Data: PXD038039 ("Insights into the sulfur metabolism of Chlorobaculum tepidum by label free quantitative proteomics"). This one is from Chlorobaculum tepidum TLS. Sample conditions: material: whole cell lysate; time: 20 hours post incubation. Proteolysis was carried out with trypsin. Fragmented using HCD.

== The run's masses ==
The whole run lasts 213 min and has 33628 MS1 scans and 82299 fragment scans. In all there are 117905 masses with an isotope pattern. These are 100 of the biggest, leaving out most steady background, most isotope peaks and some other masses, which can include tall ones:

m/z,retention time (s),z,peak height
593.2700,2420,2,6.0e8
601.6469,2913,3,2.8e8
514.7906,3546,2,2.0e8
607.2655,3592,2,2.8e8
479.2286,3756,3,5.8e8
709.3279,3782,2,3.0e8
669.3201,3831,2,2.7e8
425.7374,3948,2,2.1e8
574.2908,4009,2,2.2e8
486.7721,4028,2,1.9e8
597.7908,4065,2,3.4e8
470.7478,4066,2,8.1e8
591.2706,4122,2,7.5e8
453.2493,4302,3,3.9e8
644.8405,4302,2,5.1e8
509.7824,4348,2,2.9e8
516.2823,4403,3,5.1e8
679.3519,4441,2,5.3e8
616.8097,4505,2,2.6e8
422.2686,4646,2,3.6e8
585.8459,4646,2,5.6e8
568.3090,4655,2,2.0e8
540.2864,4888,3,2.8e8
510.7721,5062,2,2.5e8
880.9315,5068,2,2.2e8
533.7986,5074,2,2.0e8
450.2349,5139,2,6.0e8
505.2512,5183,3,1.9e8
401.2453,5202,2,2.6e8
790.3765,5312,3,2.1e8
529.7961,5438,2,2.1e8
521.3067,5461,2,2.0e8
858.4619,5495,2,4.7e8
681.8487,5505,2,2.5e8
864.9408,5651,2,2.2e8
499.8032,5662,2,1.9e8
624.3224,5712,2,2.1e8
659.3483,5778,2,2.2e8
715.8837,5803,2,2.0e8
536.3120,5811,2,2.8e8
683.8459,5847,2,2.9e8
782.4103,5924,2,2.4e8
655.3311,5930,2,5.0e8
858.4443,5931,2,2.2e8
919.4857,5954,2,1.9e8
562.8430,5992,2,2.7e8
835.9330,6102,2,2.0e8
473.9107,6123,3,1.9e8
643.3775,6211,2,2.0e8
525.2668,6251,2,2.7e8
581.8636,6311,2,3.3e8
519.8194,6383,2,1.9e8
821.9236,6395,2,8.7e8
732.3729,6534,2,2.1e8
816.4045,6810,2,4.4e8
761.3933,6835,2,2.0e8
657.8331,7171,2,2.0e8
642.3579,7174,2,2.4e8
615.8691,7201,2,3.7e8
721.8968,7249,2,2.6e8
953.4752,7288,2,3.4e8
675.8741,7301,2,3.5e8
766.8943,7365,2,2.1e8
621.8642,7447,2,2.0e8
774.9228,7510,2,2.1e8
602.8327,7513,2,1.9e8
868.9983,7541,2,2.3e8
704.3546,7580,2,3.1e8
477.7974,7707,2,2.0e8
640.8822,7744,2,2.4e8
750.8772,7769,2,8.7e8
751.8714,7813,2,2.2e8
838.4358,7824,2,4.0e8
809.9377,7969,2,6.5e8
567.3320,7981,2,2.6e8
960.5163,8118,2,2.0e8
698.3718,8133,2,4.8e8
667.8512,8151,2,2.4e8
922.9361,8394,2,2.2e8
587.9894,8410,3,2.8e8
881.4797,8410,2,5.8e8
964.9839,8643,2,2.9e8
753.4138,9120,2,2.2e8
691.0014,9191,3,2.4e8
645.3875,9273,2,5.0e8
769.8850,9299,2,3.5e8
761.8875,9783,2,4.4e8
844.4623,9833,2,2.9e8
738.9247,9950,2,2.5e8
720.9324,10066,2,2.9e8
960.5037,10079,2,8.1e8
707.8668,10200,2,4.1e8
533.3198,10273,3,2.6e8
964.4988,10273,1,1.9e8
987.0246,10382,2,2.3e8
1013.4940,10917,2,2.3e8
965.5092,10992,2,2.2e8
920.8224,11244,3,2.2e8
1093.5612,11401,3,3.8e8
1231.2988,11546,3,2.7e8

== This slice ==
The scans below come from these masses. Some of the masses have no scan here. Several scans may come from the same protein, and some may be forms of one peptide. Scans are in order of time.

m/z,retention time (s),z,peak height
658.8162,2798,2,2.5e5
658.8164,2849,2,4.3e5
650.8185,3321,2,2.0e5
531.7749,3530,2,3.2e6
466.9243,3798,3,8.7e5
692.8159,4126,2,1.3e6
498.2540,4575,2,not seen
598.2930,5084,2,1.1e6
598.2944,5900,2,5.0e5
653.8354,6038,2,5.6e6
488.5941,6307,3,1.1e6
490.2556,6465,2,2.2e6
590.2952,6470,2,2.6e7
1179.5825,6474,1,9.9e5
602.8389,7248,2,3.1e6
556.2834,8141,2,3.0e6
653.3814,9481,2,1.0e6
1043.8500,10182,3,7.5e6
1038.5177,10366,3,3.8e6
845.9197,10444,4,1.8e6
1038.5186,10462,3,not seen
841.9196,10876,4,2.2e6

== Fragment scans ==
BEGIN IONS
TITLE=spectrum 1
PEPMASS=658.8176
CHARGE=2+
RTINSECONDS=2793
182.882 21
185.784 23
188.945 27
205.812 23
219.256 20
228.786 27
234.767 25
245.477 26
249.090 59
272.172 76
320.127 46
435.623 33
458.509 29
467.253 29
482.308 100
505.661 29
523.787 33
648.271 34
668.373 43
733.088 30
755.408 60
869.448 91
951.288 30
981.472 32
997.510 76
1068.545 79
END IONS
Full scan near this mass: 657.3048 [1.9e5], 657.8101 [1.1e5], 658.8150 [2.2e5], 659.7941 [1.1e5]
Top hit: M(ox)TAQNSGEPIPR (firm, 99%)
From: DUF1232 domain-containing protein (CT2220, Q8KAE3)
Ions assigned: 249.090 is b2, 272.172 is y2, 320.127 is b3, 482.308 is y4, 668.373 is y6, 755.408 is y7, 869.448 is y8, 997.510 is y9, 1068.545 is y10

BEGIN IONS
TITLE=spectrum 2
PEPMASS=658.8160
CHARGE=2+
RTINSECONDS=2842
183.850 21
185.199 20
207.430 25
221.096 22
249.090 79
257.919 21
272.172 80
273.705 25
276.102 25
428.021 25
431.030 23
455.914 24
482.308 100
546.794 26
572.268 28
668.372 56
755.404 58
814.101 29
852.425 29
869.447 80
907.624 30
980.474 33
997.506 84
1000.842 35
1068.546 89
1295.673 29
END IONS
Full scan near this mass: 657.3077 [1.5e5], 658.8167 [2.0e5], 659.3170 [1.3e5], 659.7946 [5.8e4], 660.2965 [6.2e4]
Same precursor as scan 1. Shared peaks include scan 1's b2, y2, y4, y6, y7, y8, y9 and y10.
Top hit: M(ox)TAQNSGEPIPR (firm, 99%)
From: DUF1232 domain-containing protein (CT2220, Q8KAE3)
Ions assigned: 221.096 is a2, 249.090 is b2, 272.172 is y2, 482.308 is y4, 668.372 is y6, 755.404 is y7, 852.425 is y8-NH3, 869.447 is y8, 980.474 is y9-NH3, 997.506 is y9, 1068.546 is y10

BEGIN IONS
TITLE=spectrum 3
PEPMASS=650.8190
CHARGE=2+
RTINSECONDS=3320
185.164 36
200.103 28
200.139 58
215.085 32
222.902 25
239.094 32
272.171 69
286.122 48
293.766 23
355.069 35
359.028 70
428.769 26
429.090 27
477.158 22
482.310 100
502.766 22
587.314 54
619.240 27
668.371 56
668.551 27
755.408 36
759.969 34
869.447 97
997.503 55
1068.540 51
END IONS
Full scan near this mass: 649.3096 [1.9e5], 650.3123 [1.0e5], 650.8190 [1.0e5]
Relative to scan 2, this peptide measures about 15.99 Da lighter. The peaks in common include that scan's y2, y4, y6, y7, y8, y9 and y10.
Top hit: MTAQNSGEPIPR (firm, 99%)
From: DUF1232 domain-containing protein (CT2220, Q8KAE3)
Ions assigned: 200.103 is internal-AQ, 215.085 is b2-H2O, 272.171 is y2, 286.122 is b3-H2O, 482.310 is y4, 668.371 is y6, 755.408 is y7, 869.447 is y8, 997.503 is y9, 1068.540 is y10

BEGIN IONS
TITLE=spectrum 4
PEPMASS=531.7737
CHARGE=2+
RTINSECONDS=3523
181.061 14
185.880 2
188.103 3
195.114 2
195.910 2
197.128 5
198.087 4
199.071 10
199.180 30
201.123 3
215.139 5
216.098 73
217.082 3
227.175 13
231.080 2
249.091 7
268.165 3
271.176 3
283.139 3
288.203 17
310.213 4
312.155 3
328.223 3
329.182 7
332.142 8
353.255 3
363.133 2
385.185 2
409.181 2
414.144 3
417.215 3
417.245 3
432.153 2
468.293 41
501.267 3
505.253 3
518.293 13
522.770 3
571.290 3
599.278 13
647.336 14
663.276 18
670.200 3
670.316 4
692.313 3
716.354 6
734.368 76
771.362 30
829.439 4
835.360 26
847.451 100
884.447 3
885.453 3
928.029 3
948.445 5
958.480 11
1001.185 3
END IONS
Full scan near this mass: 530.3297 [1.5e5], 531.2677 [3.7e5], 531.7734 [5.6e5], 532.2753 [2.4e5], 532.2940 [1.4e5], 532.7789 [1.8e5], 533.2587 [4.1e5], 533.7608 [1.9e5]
Top hit: SQLSETELR (firm, 99%)
From: Rubrerythrin family protein (CT0830, Q8KE60)
Ions assigned: 188.103 is a2, 198.087 is b2-H2O, 199.071 is b2-NH3, 201.123 is internal-LS, 216.098 is b2, 217.082 is internal-SE, 271.176 is y2-NH3, 288.203 is y2, 312.155 is b3-NH3, 329.182 is b3, 417.245 is y3, 501.267 is y4-NH3, 518.293 is y4, 522.770 is parent-H2O++, 647.336 is y5, 716.354 is y6-H2O, 734.368 is y6, 829.439 is y7-H2O, 847.451 is y7, 958.480 is y8-NH3

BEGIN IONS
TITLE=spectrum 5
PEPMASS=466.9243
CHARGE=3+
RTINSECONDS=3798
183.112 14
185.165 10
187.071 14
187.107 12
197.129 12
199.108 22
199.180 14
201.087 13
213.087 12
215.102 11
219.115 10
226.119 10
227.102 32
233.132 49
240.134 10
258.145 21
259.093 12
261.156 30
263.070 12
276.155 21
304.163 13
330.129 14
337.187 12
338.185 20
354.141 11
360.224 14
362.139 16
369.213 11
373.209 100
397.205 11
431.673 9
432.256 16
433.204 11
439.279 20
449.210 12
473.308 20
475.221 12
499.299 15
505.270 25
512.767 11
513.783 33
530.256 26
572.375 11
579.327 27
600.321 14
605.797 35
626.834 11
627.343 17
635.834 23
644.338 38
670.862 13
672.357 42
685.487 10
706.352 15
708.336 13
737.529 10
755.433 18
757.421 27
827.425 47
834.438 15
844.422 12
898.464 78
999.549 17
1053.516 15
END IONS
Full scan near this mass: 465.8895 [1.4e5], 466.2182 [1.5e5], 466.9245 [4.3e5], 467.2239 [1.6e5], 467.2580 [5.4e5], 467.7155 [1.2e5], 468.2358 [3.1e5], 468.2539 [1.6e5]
Top hit: KAAEEILRDPEK (firm, 99%)
From: DUF1232 domain-containing protein (CT2220, Q8KAE3)
Ions assigned: 183.112 is b2-NH3, 187.107 is y3++, 258.145 is y2-H2O, 276.155 is y2, 330.129 is internal-AEE, 369.213 is b7-H2O++, 373.209 is y3, 505.270 is b9-NH3++, 513.783 is b9++, 600.321 is y10++, 626.834 is b11++, 635.834 is y11++, 644.338 is y5, 755.433 is b7, 757.421 is y6, 999.549 is y8
Looks chimeric with: VDM(ox)VLVNK, 2+, precursor 467.26. Ions: 215.102 is b2, 261.156 is y2, 360.224 is y3, 362.139 is b3, 473.308 is y4, 572.375 is y5, 834.438 is y7

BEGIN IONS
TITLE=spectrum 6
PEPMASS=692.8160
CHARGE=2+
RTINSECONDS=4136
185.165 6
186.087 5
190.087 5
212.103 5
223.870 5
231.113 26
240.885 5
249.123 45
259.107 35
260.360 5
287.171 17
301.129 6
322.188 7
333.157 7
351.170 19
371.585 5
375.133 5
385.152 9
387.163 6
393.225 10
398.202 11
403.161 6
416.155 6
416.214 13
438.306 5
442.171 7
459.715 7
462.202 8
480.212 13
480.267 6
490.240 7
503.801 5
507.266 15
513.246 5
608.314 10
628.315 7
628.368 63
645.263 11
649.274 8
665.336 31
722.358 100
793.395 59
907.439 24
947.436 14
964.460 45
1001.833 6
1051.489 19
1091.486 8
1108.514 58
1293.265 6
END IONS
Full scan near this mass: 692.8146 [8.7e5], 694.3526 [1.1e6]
Top hit: EFGSGNAGGTNAFR (firm, 99%)
From: Glycerol-3-phosphate acyltransferase (plsY, Q8KG75)
Ions assigned: 186.087 is internal-NA, 249.123 is a2, 259.107 is b2-H2O, 322.188 is y2, 333.157 is internal-NAF, 393.225 is y3, 403.161 is b4-H2O, 490.240 is y4-NH3, 507.266 is y4, 608.314 is y5, 645.263 is b7-H2O, 665.336 is y6, 722.358 is y7, 793.395 is y8, 907.439 is y9, 947.436 is y10-NH3, 964.460 is y10, 1051.489 is y11, 1091.486 is y12-NH3, 1108.514 is y12

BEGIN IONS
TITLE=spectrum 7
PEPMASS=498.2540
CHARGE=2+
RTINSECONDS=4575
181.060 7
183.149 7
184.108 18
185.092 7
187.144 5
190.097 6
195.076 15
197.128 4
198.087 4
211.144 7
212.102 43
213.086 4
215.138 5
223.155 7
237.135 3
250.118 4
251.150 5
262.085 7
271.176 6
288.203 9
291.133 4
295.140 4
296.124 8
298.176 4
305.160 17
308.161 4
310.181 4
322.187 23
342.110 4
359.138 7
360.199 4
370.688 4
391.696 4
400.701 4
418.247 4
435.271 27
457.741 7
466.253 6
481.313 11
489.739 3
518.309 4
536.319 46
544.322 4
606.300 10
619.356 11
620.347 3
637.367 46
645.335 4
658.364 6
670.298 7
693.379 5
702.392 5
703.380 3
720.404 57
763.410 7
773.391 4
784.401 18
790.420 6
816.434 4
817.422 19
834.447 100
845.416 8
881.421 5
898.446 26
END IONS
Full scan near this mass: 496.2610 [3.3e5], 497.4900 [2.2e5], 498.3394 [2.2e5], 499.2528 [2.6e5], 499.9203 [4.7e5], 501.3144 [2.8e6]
Top hit: PNM(ox)TTIFR (firm, 99%)
From: Purine nucleoside phosphorylase (deoD, Q8KBH2)
Ions assigned: 184.108 is a2, 187.144 is internal-TI-CO, 195.076 is b2-NH3, 197.128 is internal-TI-H2O, 212.102 is b2, 215.138 is internal-TI, 262.085 is internal-NM(ox), 295.140 is b3-CH4SO, 305.160 is y2-NH3, 310.181 is y5-H2O++, 322.187 is y2, 342.110 is b3-NH3, 359.138 is b3, 418.247 is y3-NH3, 435.271 is y3, 466.253 is parent-CH4SO++, 489.739 is parent-NH3++, 518.309 is y4-H2O, 536.319 is y4, 619.356 is y5-H2O, 637.367 is y5, 720.404 is y6-CH4SO, 784.401 is y6, 834.447 is y7-CH4SO, 881.421 is y7-NH3, 898.446 is y7

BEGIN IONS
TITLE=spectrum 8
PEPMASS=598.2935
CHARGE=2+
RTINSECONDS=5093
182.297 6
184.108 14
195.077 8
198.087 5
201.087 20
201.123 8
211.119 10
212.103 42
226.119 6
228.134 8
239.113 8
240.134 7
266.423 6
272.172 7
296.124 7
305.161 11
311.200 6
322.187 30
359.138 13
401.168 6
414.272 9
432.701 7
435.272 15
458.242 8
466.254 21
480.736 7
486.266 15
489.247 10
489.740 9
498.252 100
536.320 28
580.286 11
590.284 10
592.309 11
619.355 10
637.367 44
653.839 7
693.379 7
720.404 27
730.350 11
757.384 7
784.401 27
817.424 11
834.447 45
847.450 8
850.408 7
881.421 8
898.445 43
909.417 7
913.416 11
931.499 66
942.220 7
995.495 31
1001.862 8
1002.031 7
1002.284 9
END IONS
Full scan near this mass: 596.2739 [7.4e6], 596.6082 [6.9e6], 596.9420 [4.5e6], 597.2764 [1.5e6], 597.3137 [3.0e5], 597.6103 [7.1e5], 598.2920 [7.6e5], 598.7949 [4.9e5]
Compared with scan 7, the neutral mass is about 200.08 Da heavier. Recurring here: scan 7's y2, y3, y4, y5, y6 and y7.
Top hit: AEPNM(ox)TTIFR (firm, 99%)
From: Purine nucleoside phosphorylase (deoD, Q8KBH2)
Ions assigned: 184.108 is internal-PN-CO, 201.087 is b2, 212.103 is internal-PN, 305.161 is y2-NH3, 322.187 is y2, 359.138 is internal-PNM(ox), 435.272 is y3, 466.254 is y8-CH4SO++, 489.247 is y8-H2O++, 489.740 is y8-NH3++, 498.252 is y8++, 536.320 is y4, 619.355 is y5-H2O, 637.367 is y5, 720.404 is y6-CH4SO, 784.401 is y6, 834.447 is y7-CH4SO, 881.421 is y7-NH3, 898.445 is y7, 931.499 is y8-CH4SO, 995.495 is y8

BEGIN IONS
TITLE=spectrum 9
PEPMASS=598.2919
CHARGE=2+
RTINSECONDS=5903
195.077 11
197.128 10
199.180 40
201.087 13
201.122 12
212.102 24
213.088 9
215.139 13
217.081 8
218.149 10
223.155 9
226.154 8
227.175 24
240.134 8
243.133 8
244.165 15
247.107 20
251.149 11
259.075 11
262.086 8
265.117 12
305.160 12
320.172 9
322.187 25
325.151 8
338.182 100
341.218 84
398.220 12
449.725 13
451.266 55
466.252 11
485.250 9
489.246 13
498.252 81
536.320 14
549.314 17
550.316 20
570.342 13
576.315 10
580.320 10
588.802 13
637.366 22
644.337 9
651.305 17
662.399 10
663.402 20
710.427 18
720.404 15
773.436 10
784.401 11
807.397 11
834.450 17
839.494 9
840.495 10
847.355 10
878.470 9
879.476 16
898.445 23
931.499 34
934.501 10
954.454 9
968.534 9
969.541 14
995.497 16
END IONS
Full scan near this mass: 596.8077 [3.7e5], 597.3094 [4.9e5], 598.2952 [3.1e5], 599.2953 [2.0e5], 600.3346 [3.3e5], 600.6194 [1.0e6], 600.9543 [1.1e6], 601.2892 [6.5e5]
Same precursor as scan 8, but 14 min later. The peaks in common include that scan's b2, y2, y4, y5, y6, y7, y8 and y8++.
Top hit: AEPNM(ox)TTIFR (firm, 99%)
From: Purine nucleoside phosphorylase (deoD, Q8KBH2)
Ions assigned: 201.087 is b2, 305.160 is y2-NH3, 322.187 is y2, 449.725 is y7++, 466.252 is y8-CH4SO++, 489.246 is y8-H2O++, 498.252 is y8++, 536.320 is y4, 637.366 is y5, 720.404 is y6-CH4SO, 784.401 is y6, 834.450 is y7-CH4SO, 898.445 is y7, 931.499 is y8-CH4SO, 995.497 is y8

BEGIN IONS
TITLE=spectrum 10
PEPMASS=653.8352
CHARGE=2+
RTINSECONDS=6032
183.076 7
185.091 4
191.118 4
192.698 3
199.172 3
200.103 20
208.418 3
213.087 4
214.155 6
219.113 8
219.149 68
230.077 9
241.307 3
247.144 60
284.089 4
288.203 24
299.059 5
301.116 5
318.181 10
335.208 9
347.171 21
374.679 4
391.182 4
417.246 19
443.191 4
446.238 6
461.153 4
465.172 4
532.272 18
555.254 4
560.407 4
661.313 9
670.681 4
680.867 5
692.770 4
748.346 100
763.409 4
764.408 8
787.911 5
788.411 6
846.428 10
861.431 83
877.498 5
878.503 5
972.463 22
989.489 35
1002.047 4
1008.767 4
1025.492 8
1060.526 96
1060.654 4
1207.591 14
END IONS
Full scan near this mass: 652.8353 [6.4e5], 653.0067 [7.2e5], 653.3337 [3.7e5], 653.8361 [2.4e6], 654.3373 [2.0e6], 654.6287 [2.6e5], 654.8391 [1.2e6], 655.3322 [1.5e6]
Top hit: VFAQISEDELR (firm, 99%)
From: Rubrerythrin family protein (CT0830, Q8KE60)
Ions assigned: 191.118 is internal-FA-CO, 200.103 is internal-AQ, 219.113 is internal-FA, 219.149 is a2, 247.144 is b2, 288.203 is y2, 318.181 is b3, 347.171 is internal-FAQ, 374.679 is y6++, 417.246 is y3, 446.238 is b4, 461.153 is internal-SEDE, 532.272 is y4, 661.313 is y5, 748.346 is y6, 861.431 is y7, 972.463 is y8-NH3, 989.489 is y8, 1060.526 is y9, 1207.591 is y10

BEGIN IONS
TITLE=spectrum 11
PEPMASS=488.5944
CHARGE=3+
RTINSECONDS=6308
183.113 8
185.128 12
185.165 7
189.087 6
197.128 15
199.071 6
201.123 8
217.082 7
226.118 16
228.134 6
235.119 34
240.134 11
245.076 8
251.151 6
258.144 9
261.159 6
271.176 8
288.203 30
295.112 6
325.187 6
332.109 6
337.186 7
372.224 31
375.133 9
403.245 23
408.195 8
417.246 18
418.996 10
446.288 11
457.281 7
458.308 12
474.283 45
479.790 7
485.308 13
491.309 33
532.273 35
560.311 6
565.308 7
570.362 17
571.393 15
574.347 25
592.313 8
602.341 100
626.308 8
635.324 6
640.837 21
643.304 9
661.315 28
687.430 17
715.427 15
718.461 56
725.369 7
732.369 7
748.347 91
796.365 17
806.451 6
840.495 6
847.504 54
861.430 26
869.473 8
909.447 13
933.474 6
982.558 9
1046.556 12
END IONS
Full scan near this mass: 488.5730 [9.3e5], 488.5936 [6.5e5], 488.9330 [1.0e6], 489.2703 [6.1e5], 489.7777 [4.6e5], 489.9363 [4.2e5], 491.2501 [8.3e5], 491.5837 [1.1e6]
Top hit: RVFAQISEDELR with an M+1 precursor (firm, 99%)
From: Rubrerythrin family protein (CT0830, Q8KE60)
Ions assigned: 271.176 is y2-NH3, 288.203 is y2, 332.109 is internal-SED, 403.245 is b3, 417.246 is y3, 446.288 is a4, 474.283 is b4, 532.273 is y4, 574.347 is a5, 602.341 is b5, 643.304 is y5-H2O, 661.315 is y5, 687.430 is a6, 715.427 is b6, 748.347 is y6, 861.430 is y7

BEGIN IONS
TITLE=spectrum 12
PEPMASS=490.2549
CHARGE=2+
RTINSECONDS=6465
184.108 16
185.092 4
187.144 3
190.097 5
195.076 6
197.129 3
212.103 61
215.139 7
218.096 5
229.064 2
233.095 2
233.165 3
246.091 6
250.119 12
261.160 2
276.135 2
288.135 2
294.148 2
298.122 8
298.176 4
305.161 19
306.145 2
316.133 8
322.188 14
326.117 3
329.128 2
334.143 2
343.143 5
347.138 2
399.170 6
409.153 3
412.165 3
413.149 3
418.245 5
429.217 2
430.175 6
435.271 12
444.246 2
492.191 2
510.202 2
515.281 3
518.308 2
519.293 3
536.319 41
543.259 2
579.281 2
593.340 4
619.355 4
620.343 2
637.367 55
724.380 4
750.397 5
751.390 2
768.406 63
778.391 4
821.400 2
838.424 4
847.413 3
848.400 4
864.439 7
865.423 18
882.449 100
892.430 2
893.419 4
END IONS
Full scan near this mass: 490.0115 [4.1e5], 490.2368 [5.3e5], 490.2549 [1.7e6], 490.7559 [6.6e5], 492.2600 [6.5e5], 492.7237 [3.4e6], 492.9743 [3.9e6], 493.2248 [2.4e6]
Compared with scan 7, this peptide measures about 16.00 Da lighter. Recurring here: that scan's b2, y2, y3, y4 and y5. Shifted by that mass: that scan's b3 to 343.143, y6 to 768.406, y7 to 882.449.
Top hit: PNMTTIFR (firm, 99%)
From: Purine nucleoside phosphorylase (deoD, Q8KBH2)
Ions assigned: 184.108 is a2, 187.144 is internal-TI-CO, 195.076 is b2-NH3, 197.129 is internal-TI-H2O, 212.103 is b2, 215.139 is internal-TI, 218.096 is internal-NM-CO, 233.095 is internal-MT, 233.165 is internal-IF-CO, 246.091 is internal-NM, 261.160 is internal-IF, 305.161 is y2-NH3, 316.133 is internal-MTT-H2O, 322.188 is y2, 326.117 is b3-NH3, 329.128 is internal-NMT-H2O, 334.143 is internal-MTT, 343.143 is b3, 347.138 is internal-NMT, 418.245 is y3-NH3, 435.271 is y3, 518.308 is y4-H2O, 519.293 is y4-NH3, 536.319 is y4, 619.355 is y5-H2O, 620.343 is y5-NH3, 637.367 is y5, 750.397 is y6-H2O, 768.406 is y6, 864.439 is y7-H2O, 865.423 is y7-NH3, 882.449 is y7

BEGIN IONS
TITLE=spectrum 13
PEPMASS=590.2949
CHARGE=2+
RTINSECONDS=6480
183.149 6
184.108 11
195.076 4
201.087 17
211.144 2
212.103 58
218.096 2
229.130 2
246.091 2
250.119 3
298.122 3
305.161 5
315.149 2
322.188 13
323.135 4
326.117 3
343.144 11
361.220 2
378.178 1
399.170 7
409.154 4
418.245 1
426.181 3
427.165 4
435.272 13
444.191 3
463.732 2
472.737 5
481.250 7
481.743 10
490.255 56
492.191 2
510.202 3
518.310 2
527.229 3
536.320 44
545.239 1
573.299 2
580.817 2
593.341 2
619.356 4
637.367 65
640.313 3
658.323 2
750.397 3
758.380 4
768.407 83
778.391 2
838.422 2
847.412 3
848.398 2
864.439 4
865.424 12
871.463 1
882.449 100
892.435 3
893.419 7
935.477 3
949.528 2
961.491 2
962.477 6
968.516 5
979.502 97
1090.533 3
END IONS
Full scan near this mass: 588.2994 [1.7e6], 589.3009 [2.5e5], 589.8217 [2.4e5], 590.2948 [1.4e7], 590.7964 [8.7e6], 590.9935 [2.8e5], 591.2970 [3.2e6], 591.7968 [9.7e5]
Compared with scan 9, the neutral mass is about 15.99 Da lighter. Recurring here: that scan's b2, y2, y4 and y5. Moved by the same mass, divided by the ion's charge: scan 9's y6 to 768.407, y7 to 882.449, y8 to 979.502, y8++ to 490.255.
Top hit: AEPNMTTIFR (firm, 99%)
From: Purine nucleoside phosphorylase (deoD, Q8KBH2)
Ions assigned: 184.108 is internal-PN-CO, 201.087 is b2, 212.103 is internal-PN, 218.096 is internal-NM-CO, 246.091 is internal-NM, 305.161 is y2-NH3, 322.188 is y2, 343.144 is internal-PNM, 418.245 is y3-NH3, 435.272 is y3, 444.191 is internal-PNMT, 481.250 is y8-H2O++, 481.743 is y8-NH3++, 490.255 is y8++, 518.310 is y4-H2O, 536.320 is y4, 545.239 is internal-PNMTT, 619.356 is y5-H2O, 637.367 is y5, 658.323 is internal-PNMTTI, 750.397 is y6-H2O, 768.407 is y6, 864.439 is y7-H2O, 865.424 is y7-NH3, 882.449 is y7, 961.491 is y8-H2O, 962.477 is y8-NH3, 979.502 is y8, 1090.533 is y9-H2O

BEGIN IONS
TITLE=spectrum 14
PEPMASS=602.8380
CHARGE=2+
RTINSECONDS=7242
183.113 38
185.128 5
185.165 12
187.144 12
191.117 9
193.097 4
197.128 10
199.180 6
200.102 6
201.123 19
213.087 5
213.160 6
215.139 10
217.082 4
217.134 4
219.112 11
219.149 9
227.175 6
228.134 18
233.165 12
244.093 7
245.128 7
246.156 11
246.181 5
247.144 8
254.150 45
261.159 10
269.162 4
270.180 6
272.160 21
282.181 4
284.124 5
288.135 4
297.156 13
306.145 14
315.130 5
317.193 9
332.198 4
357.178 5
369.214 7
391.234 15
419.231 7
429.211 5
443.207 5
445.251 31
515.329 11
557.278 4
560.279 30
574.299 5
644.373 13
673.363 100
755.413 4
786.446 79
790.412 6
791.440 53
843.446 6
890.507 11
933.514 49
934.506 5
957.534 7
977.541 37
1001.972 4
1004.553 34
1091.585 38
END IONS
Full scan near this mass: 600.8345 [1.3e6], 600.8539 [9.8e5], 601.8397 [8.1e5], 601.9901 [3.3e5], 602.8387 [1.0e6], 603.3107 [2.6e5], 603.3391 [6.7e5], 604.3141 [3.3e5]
Top hit: LSAFILDQAAR (firm, 99%)
From: Aminoacetone oxidase family FAD-binding enzyme (CT1220, Q8KD35)
Ions assigned: 183.113 is b2-H2O, 191.117 is internal-AF-CO, 199.180 is internal-IL-CO, 200.102 is internal-QA, 201.123 is b2, 219.112 is internal-AF, 227.175 is internal-IL, 233.165 is internal-FI-CO, 244.093 is internal-DQ, 246.156 is y2, 254.150 is b3-H2O, 261.159 is internal-FI, 272.160 is b3, 288.135 is internal-SAF-H2O, 306.145 is internal-SAF, 315.130 is internal-DQA, 317.193 is y3, 332.198 is internal-AFI, 357.178 is internal-LDQ, 391.234 is a4, 419.231 is b4, 445.251 is y4, 560.279 is y5, 673.363 is y6, 786.446 is y7, 933.514 is y8, 1004.553 is y9, 1091.585 is y10

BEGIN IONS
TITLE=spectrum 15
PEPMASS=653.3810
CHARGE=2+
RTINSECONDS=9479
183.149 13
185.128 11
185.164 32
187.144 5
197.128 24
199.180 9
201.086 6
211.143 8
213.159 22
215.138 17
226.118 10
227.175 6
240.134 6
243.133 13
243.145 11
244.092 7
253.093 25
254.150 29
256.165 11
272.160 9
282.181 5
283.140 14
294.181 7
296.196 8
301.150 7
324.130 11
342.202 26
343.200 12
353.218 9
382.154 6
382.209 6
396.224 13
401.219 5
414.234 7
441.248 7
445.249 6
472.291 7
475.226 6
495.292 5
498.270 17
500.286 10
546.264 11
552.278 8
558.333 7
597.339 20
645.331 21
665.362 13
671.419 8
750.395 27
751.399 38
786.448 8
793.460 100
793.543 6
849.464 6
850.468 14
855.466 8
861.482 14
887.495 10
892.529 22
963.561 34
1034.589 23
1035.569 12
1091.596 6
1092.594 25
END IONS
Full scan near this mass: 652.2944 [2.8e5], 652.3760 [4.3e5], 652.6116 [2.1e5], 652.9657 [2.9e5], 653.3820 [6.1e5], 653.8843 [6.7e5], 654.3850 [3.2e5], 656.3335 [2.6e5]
Top hit: GTIAAVPVVGFFK (firm, 99%)
From: Glycerol-3-phosphate acyltransferase (plsY, Q8KG75)
Ions assigned: 254.150 is b3-H2O, 256.165 is internal-IAA, 272.160 is b3, 294.181 is y2, 296.196 is internal-VPV, 343.200 is b4, 353.218 is internal-PVVG, 396.224 is b5-H2O, 414.234 is b5, 441.248 is y3, 495.292 is b6-H2O, 498.270 is y4, 500.286 is internal-PVVGF, 597.339 is y5, 793.460 is y7, 892.529 is y8, 963.561 is y9

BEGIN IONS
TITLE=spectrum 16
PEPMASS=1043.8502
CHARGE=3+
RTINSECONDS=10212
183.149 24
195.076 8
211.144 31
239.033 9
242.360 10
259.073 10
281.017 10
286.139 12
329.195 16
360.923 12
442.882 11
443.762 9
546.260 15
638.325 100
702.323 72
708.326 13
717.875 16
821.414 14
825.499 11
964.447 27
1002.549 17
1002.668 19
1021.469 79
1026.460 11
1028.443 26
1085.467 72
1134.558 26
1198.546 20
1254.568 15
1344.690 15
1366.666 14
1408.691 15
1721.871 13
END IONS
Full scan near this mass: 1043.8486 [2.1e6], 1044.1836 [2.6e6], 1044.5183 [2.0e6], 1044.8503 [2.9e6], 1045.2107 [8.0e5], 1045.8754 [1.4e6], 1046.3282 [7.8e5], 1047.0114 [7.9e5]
Top hit: GDIM(ox)LIDDHINLLGANPLIGPNDPEM(ox)GPR (good, 90%)
From: Purine nucleoside phosphorylase (deoD, Q8KBH2)
Ions assigned: 286.139 is b3, 329.195 is y3, 546.260 is b5, 638.325 is y6-CH4SO, 702.323 is y6, 964.447 is y9-CH4SO, 1021.469 is y10-CH4SO, 1026.460 is b9, 1028.443 is y9, 1085.467 is y10, 1134.558 is y11-CH4SO, 1198.546 is y11, 1344.690 is y13-CH4SO, 1366.666 is b12, 1408.691 is y13, 1721.871 is b16

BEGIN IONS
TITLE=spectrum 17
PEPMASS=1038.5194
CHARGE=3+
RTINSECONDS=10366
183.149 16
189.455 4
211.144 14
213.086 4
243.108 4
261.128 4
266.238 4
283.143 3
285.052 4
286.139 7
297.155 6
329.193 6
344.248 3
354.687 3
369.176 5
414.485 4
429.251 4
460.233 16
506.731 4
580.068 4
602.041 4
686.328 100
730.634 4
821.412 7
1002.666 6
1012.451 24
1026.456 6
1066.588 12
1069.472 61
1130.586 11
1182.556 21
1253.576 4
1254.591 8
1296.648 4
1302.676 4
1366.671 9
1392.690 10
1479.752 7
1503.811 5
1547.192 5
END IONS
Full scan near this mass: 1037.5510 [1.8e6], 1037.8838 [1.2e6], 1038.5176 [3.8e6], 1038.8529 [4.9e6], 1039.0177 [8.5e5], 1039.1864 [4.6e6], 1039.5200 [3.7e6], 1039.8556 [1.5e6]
Against scan 16, the neutral mass is about 15.99 Da lighter. Shared peaks include scan 16's b3, b9, b12 and y3. Shifted by that mass: scan 16's y6 to 686.328, y9 to 1012.451, y10 to 1069.472, y11 to 1182.556, y13 to 1392.690.
Top hit: GDIM(ox)LIDDHINLLGANPLIGPNDPEMGPR (good, 90%)
From: Purine nucleoside phosphorylase (deoD, Q8KBH2)
Ions assigned: 183.149 is internal-PL-CO, 211.144 is internal-PL, 213.086 is internal-DP, 243.108 is internal-GAN, 261.128 is internal-IM(ox), 286.139 is b3, 329.193 is y3, 369.176 is b4-CH4SO, 460.233 is y4, 506.731 is y9++, 686.328 is y6, 1012.451 is y9, 1026.456 is b9, 1069.472 is y10, 1182.556 is y11, 1253.576 is b11, 1302.676 is b12-CH4SO, 1366.671 is b12, 1392.690 is y13, 1479.752 is b13

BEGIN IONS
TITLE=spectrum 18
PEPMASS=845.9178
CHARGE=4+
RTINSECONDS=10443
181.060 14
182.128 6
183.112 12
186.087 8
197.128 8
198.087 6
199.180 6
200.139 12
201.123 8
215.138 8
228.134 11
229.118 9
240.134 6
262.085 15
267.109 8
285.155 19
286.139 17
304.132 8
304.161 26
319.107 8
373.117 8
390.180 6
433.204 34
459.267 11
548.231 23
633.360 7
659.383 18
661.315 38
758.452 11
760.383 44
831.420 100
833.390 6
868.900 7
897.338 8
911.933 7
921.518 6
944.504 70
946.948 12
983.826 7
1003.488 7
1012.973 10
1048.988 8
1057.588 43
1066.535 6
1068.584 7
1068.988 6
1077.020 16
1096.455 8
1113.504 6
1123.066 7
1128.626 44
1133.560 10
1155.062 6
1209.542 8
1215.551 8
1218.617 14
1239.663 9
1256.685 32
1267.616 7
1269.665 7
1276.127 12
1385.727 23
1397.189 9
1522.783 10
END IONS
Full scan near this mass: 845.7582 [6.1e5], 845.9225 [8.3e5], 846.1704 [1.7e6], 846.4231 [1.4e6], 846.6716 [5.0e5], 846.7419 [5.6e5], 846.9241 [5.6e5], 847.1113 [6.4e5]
Top hit: VANM(ox)GVEIDGLIKDEEEHEQALIAVLDEER (firm, 99%)
From: Rubrerythrin family protein (CT0830, Q8KE60)
Ions assigned: 186.087 is internal-AN, 201.123 is internal-VE-CO, 229.118 is internal-VE, 262.085 is internal-NM(ox), 267.109 is internal-EH, 285.155 is b3, 286.139 is internal-GVE, 304.132 is internal-M(ox)GV, 304.161 is y2, 319.107 is internal-NM(ox)G, 433.204 is y3, 548.231 is y4, 661.315 is y5, 760.383 is y6, 831.420 is y7, 944.504 is y8, 946.948 is y16-NH3++, 983.826 is y26+++, 1012.973 is y17++, 1057.588 is y9, 1077.020 is y18++, 1128.626 is y10, 1133.560 is y19++, 1218.617 is y21++, 1239.663 is y11-NH3, 1256.685 is y11, 1267.616 is y22-NH3++, 1276.127 is y22++, 1385.727 is y12, 1397.189 is y24++, 1522.783 is y13

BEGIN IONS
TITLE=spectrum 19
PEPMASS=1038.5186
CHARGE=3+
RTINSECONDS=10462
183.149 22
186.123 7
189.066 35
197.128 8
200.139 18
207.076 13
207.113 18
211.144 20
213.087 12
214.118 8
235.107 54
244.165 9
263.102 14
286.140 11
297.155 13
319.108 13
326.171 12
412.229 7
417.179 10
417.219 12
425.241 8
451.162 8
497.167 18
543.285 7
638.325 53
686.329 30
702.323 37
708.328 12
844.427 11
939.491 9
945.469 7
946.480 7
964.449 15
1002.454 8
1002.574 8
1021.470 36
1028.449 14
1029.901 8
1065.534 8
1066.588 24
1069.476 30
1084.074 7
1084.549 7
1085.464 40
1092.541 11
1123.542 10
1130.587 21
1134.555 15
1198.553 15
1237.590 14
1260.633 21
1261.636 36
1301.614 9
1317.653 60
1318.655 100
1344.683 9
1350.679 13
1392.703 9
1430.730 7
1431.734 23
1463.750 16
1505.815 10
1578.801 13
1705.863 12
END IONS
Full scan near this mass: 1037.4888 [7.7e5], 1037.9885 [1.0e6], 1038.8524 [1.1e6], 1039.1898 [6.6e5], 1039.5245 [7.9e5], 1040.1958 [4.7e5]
Compared with scan 16, the neutral mass is about 15.99 Da lighter. Recurring here: that scan's b3, y6, y9, y10 and y11. Moved by the same mass: scan 16's b12 to 1350.679, b16 to 1705.863.
Top hit: GDIMLIDDHINLLGANPLIGPNDPEM(ox)GPR (good, 90%)
From: Purine nucleoside phosphorylase (deoD, Q8KBH2)
Ions assigned: 286.140 is b3, 412.229 is y4-CH4SO, 417.179 is b4, 638.325 is y6-CH4SO, 702.323 is y6, 844.427 is b16-H2O++, 964.449 is y9-CH4SO, 1021.470 is y10-CH4SO, 1028.449 is y9, 1085.464 is y10, 1123.542 is b10, 1134.555 is y11-CH4SO, 1198.553 is y11, 1237.590 is b11, 1344.683 is y13-CH4SO, 1350.679 is b12, 1463.750 is b13, 1705.863 is b16

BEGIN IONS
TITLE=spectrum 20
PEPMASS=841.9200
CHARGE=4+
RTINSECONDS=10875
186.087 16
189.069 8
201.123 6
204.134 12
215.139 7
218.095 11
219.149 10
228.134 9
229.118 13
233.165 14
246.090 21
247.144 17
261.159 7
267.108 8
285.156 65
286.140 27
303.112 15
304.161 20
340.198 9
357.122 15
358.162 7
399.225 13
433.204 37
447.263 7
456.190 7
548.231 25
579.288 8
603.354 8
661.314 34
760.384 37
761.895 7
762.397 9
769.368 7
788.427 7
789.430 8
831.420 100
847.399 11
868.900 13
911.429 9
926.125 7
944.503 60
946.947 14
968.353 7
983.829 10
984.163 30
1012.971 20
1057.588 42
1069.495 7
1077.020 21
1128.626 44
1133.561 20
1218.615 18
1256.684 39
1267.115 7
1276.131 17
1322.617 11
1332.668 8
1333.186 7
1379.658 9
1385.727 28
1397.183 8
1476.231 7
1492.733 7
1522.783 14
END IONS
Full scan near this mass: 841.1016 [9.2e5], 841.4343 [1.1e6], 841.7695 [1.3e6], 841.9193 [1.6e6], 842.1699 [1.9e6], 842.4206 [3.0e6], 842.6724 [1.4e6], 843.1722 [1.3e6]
Against scan 18, the neutral mass is about 15.99 Da lighter. The peaks in common include that scan's y13, y17++, y18++, y19++, y21++, y22++, y24++ and y26+++.
Top hit: VANMGVEIDGLIKDEEEHEQALIAVLDEER (firm, 99%)
From: Rubrerythrin family protein (CT0830, Q8KE60)
Ions assigned: 186.087 is internal-AN, 189.069 is internal-MG, 201.123 is internal-VE-CO, 218.095 is internal-NM-CO, 229.118 is internal-VE, 246.090 is internal-NM, 267.108 is internal-EH, 285.156 is b3, 286.140 is internal-GVE, 303.112 is internal-NMG, 304.161 is y2, 358.162 is internal-EID, 399.225 is internal-GVEI, 433.204 is y3, 456.190 is b5-NH3, 548.231 is y4, 661.314 is y5, 760.384 is y6, 761.895 is y13++, 762.397 is y13++ M+1, 831.420 is y7, 911.429 is b9-H2O, 944.503 is y8, 946.947 is y16-NH3++, 983.829 is y26+++, 984.163 is y26+++ M+1, 1012.971 is y17++, 1057.588 is y9, 1077.020 is y18++, 1128.626 is y10, 1133.561 is y19++, 1218.615 is y21++, 1256.684 is y11, 1267.115 is y22-H2O++, 1276.131 is y22++, 1332.668 is y23++, 1385.727 is y12, 1397.183 is y24++, 1522.783 is y13

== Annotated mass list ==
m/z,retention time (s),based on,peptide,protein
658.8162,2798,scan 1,M(ox)TAQNSGEPIPR,DUF1232 domain-containing protein (Q8KAE3)
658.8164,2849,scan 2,M(ox)TAQNSGEPIPR,DUF1232 domain-containing protein (Q8KAE3)
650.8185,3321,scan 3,MTAQNSGEPIPR,DUF1232 domain-containing protein (Q8KAE3)
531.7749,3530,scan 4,SQLSETELR,Rubrerythrin family protein (Q8KE60)
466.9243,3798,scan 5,KAAEEILRDPEK,DUF1232 domain-containing protein (Q8KAE3)
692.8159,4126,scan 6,EFGSGNAGGTNAFR,plsY
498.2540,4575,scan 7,PNM(ox)TTIFR,deoD
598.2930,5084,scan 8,AEPNM(ox)TTIFR,deoD
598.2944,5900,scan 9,AEPNM(ox)TTIFR,deoD
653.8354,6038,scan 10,VFAQISEDELR,Rubrerythrin family protein (Q8KE60)
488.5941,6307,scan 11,RVFAQISEDELR with an M+1 precursor,Rubrerythrin family protein (Q8KE60)
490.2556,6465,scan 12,PNMTTIFR,deoD
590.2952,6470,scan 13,AEPNMTTIFR,deoD
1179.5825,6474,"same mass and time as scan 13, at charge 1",AEPNMTTIFR,deoD
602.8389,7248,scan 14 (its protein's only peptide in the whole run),LSAFILDQAAR,Aminoacetone oxidase family FAD-binding enzyme (Q8KD35) (rests on one peptide)
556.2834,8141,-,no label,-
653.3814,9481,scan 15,GTIAAVPVVGFFK,plsY
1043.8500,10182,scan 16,GDIM(ox)LIDDHINLLGANPLIGPNDPEM(ox)GPR,deoD
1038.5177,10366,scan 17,GDIM(ox)LIDDHINLLGANPLIGPNDPEMGPR,deoD
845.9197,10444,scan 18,VANM(ox)GVEIDGLIKDEEEHEQALIAVLDEER,Rubrerythrin family protein (Q8KE60)
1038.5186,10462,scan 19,GDIMLIDDHINLLGANPLIGPNDPEM(ox)GPR,deoD
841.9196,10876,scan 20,VANMGVEIDGLIKDEEEHEQALIAVLDEER,Rubrerythrin family protein (Q8KE60)

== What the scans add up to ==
- Scans 1, 2, 3 and 5: 2 peptides of DUF1232 domain-containing protein (CT2220, Q8KAE3). These scans cover residues 20-31 and 135-146 of its 163 residues.
- Scans 4, 10, 11, 18 and 20: 4 peptides of Rubrerythrin family protein (CT0830, Q8KE60). These scans cover residues 2-10, 40-51 and 104-133 of its 291 residues.
- Scans 6 and 15: 2 peptides of Glycerol-3-phosphate acyltransferase (plsY, Q8KG75). These scans cover residues 34-47 and 65-77 of its 232 residues.
- Scans 7, 8, 9, 12, 13, 16, 17 and 19: 3 peptides of Purine nucleoside phosphorylase (deoD, Q8KBH2). These scans cover residues 125-153 and 258-267 of its 273 residues.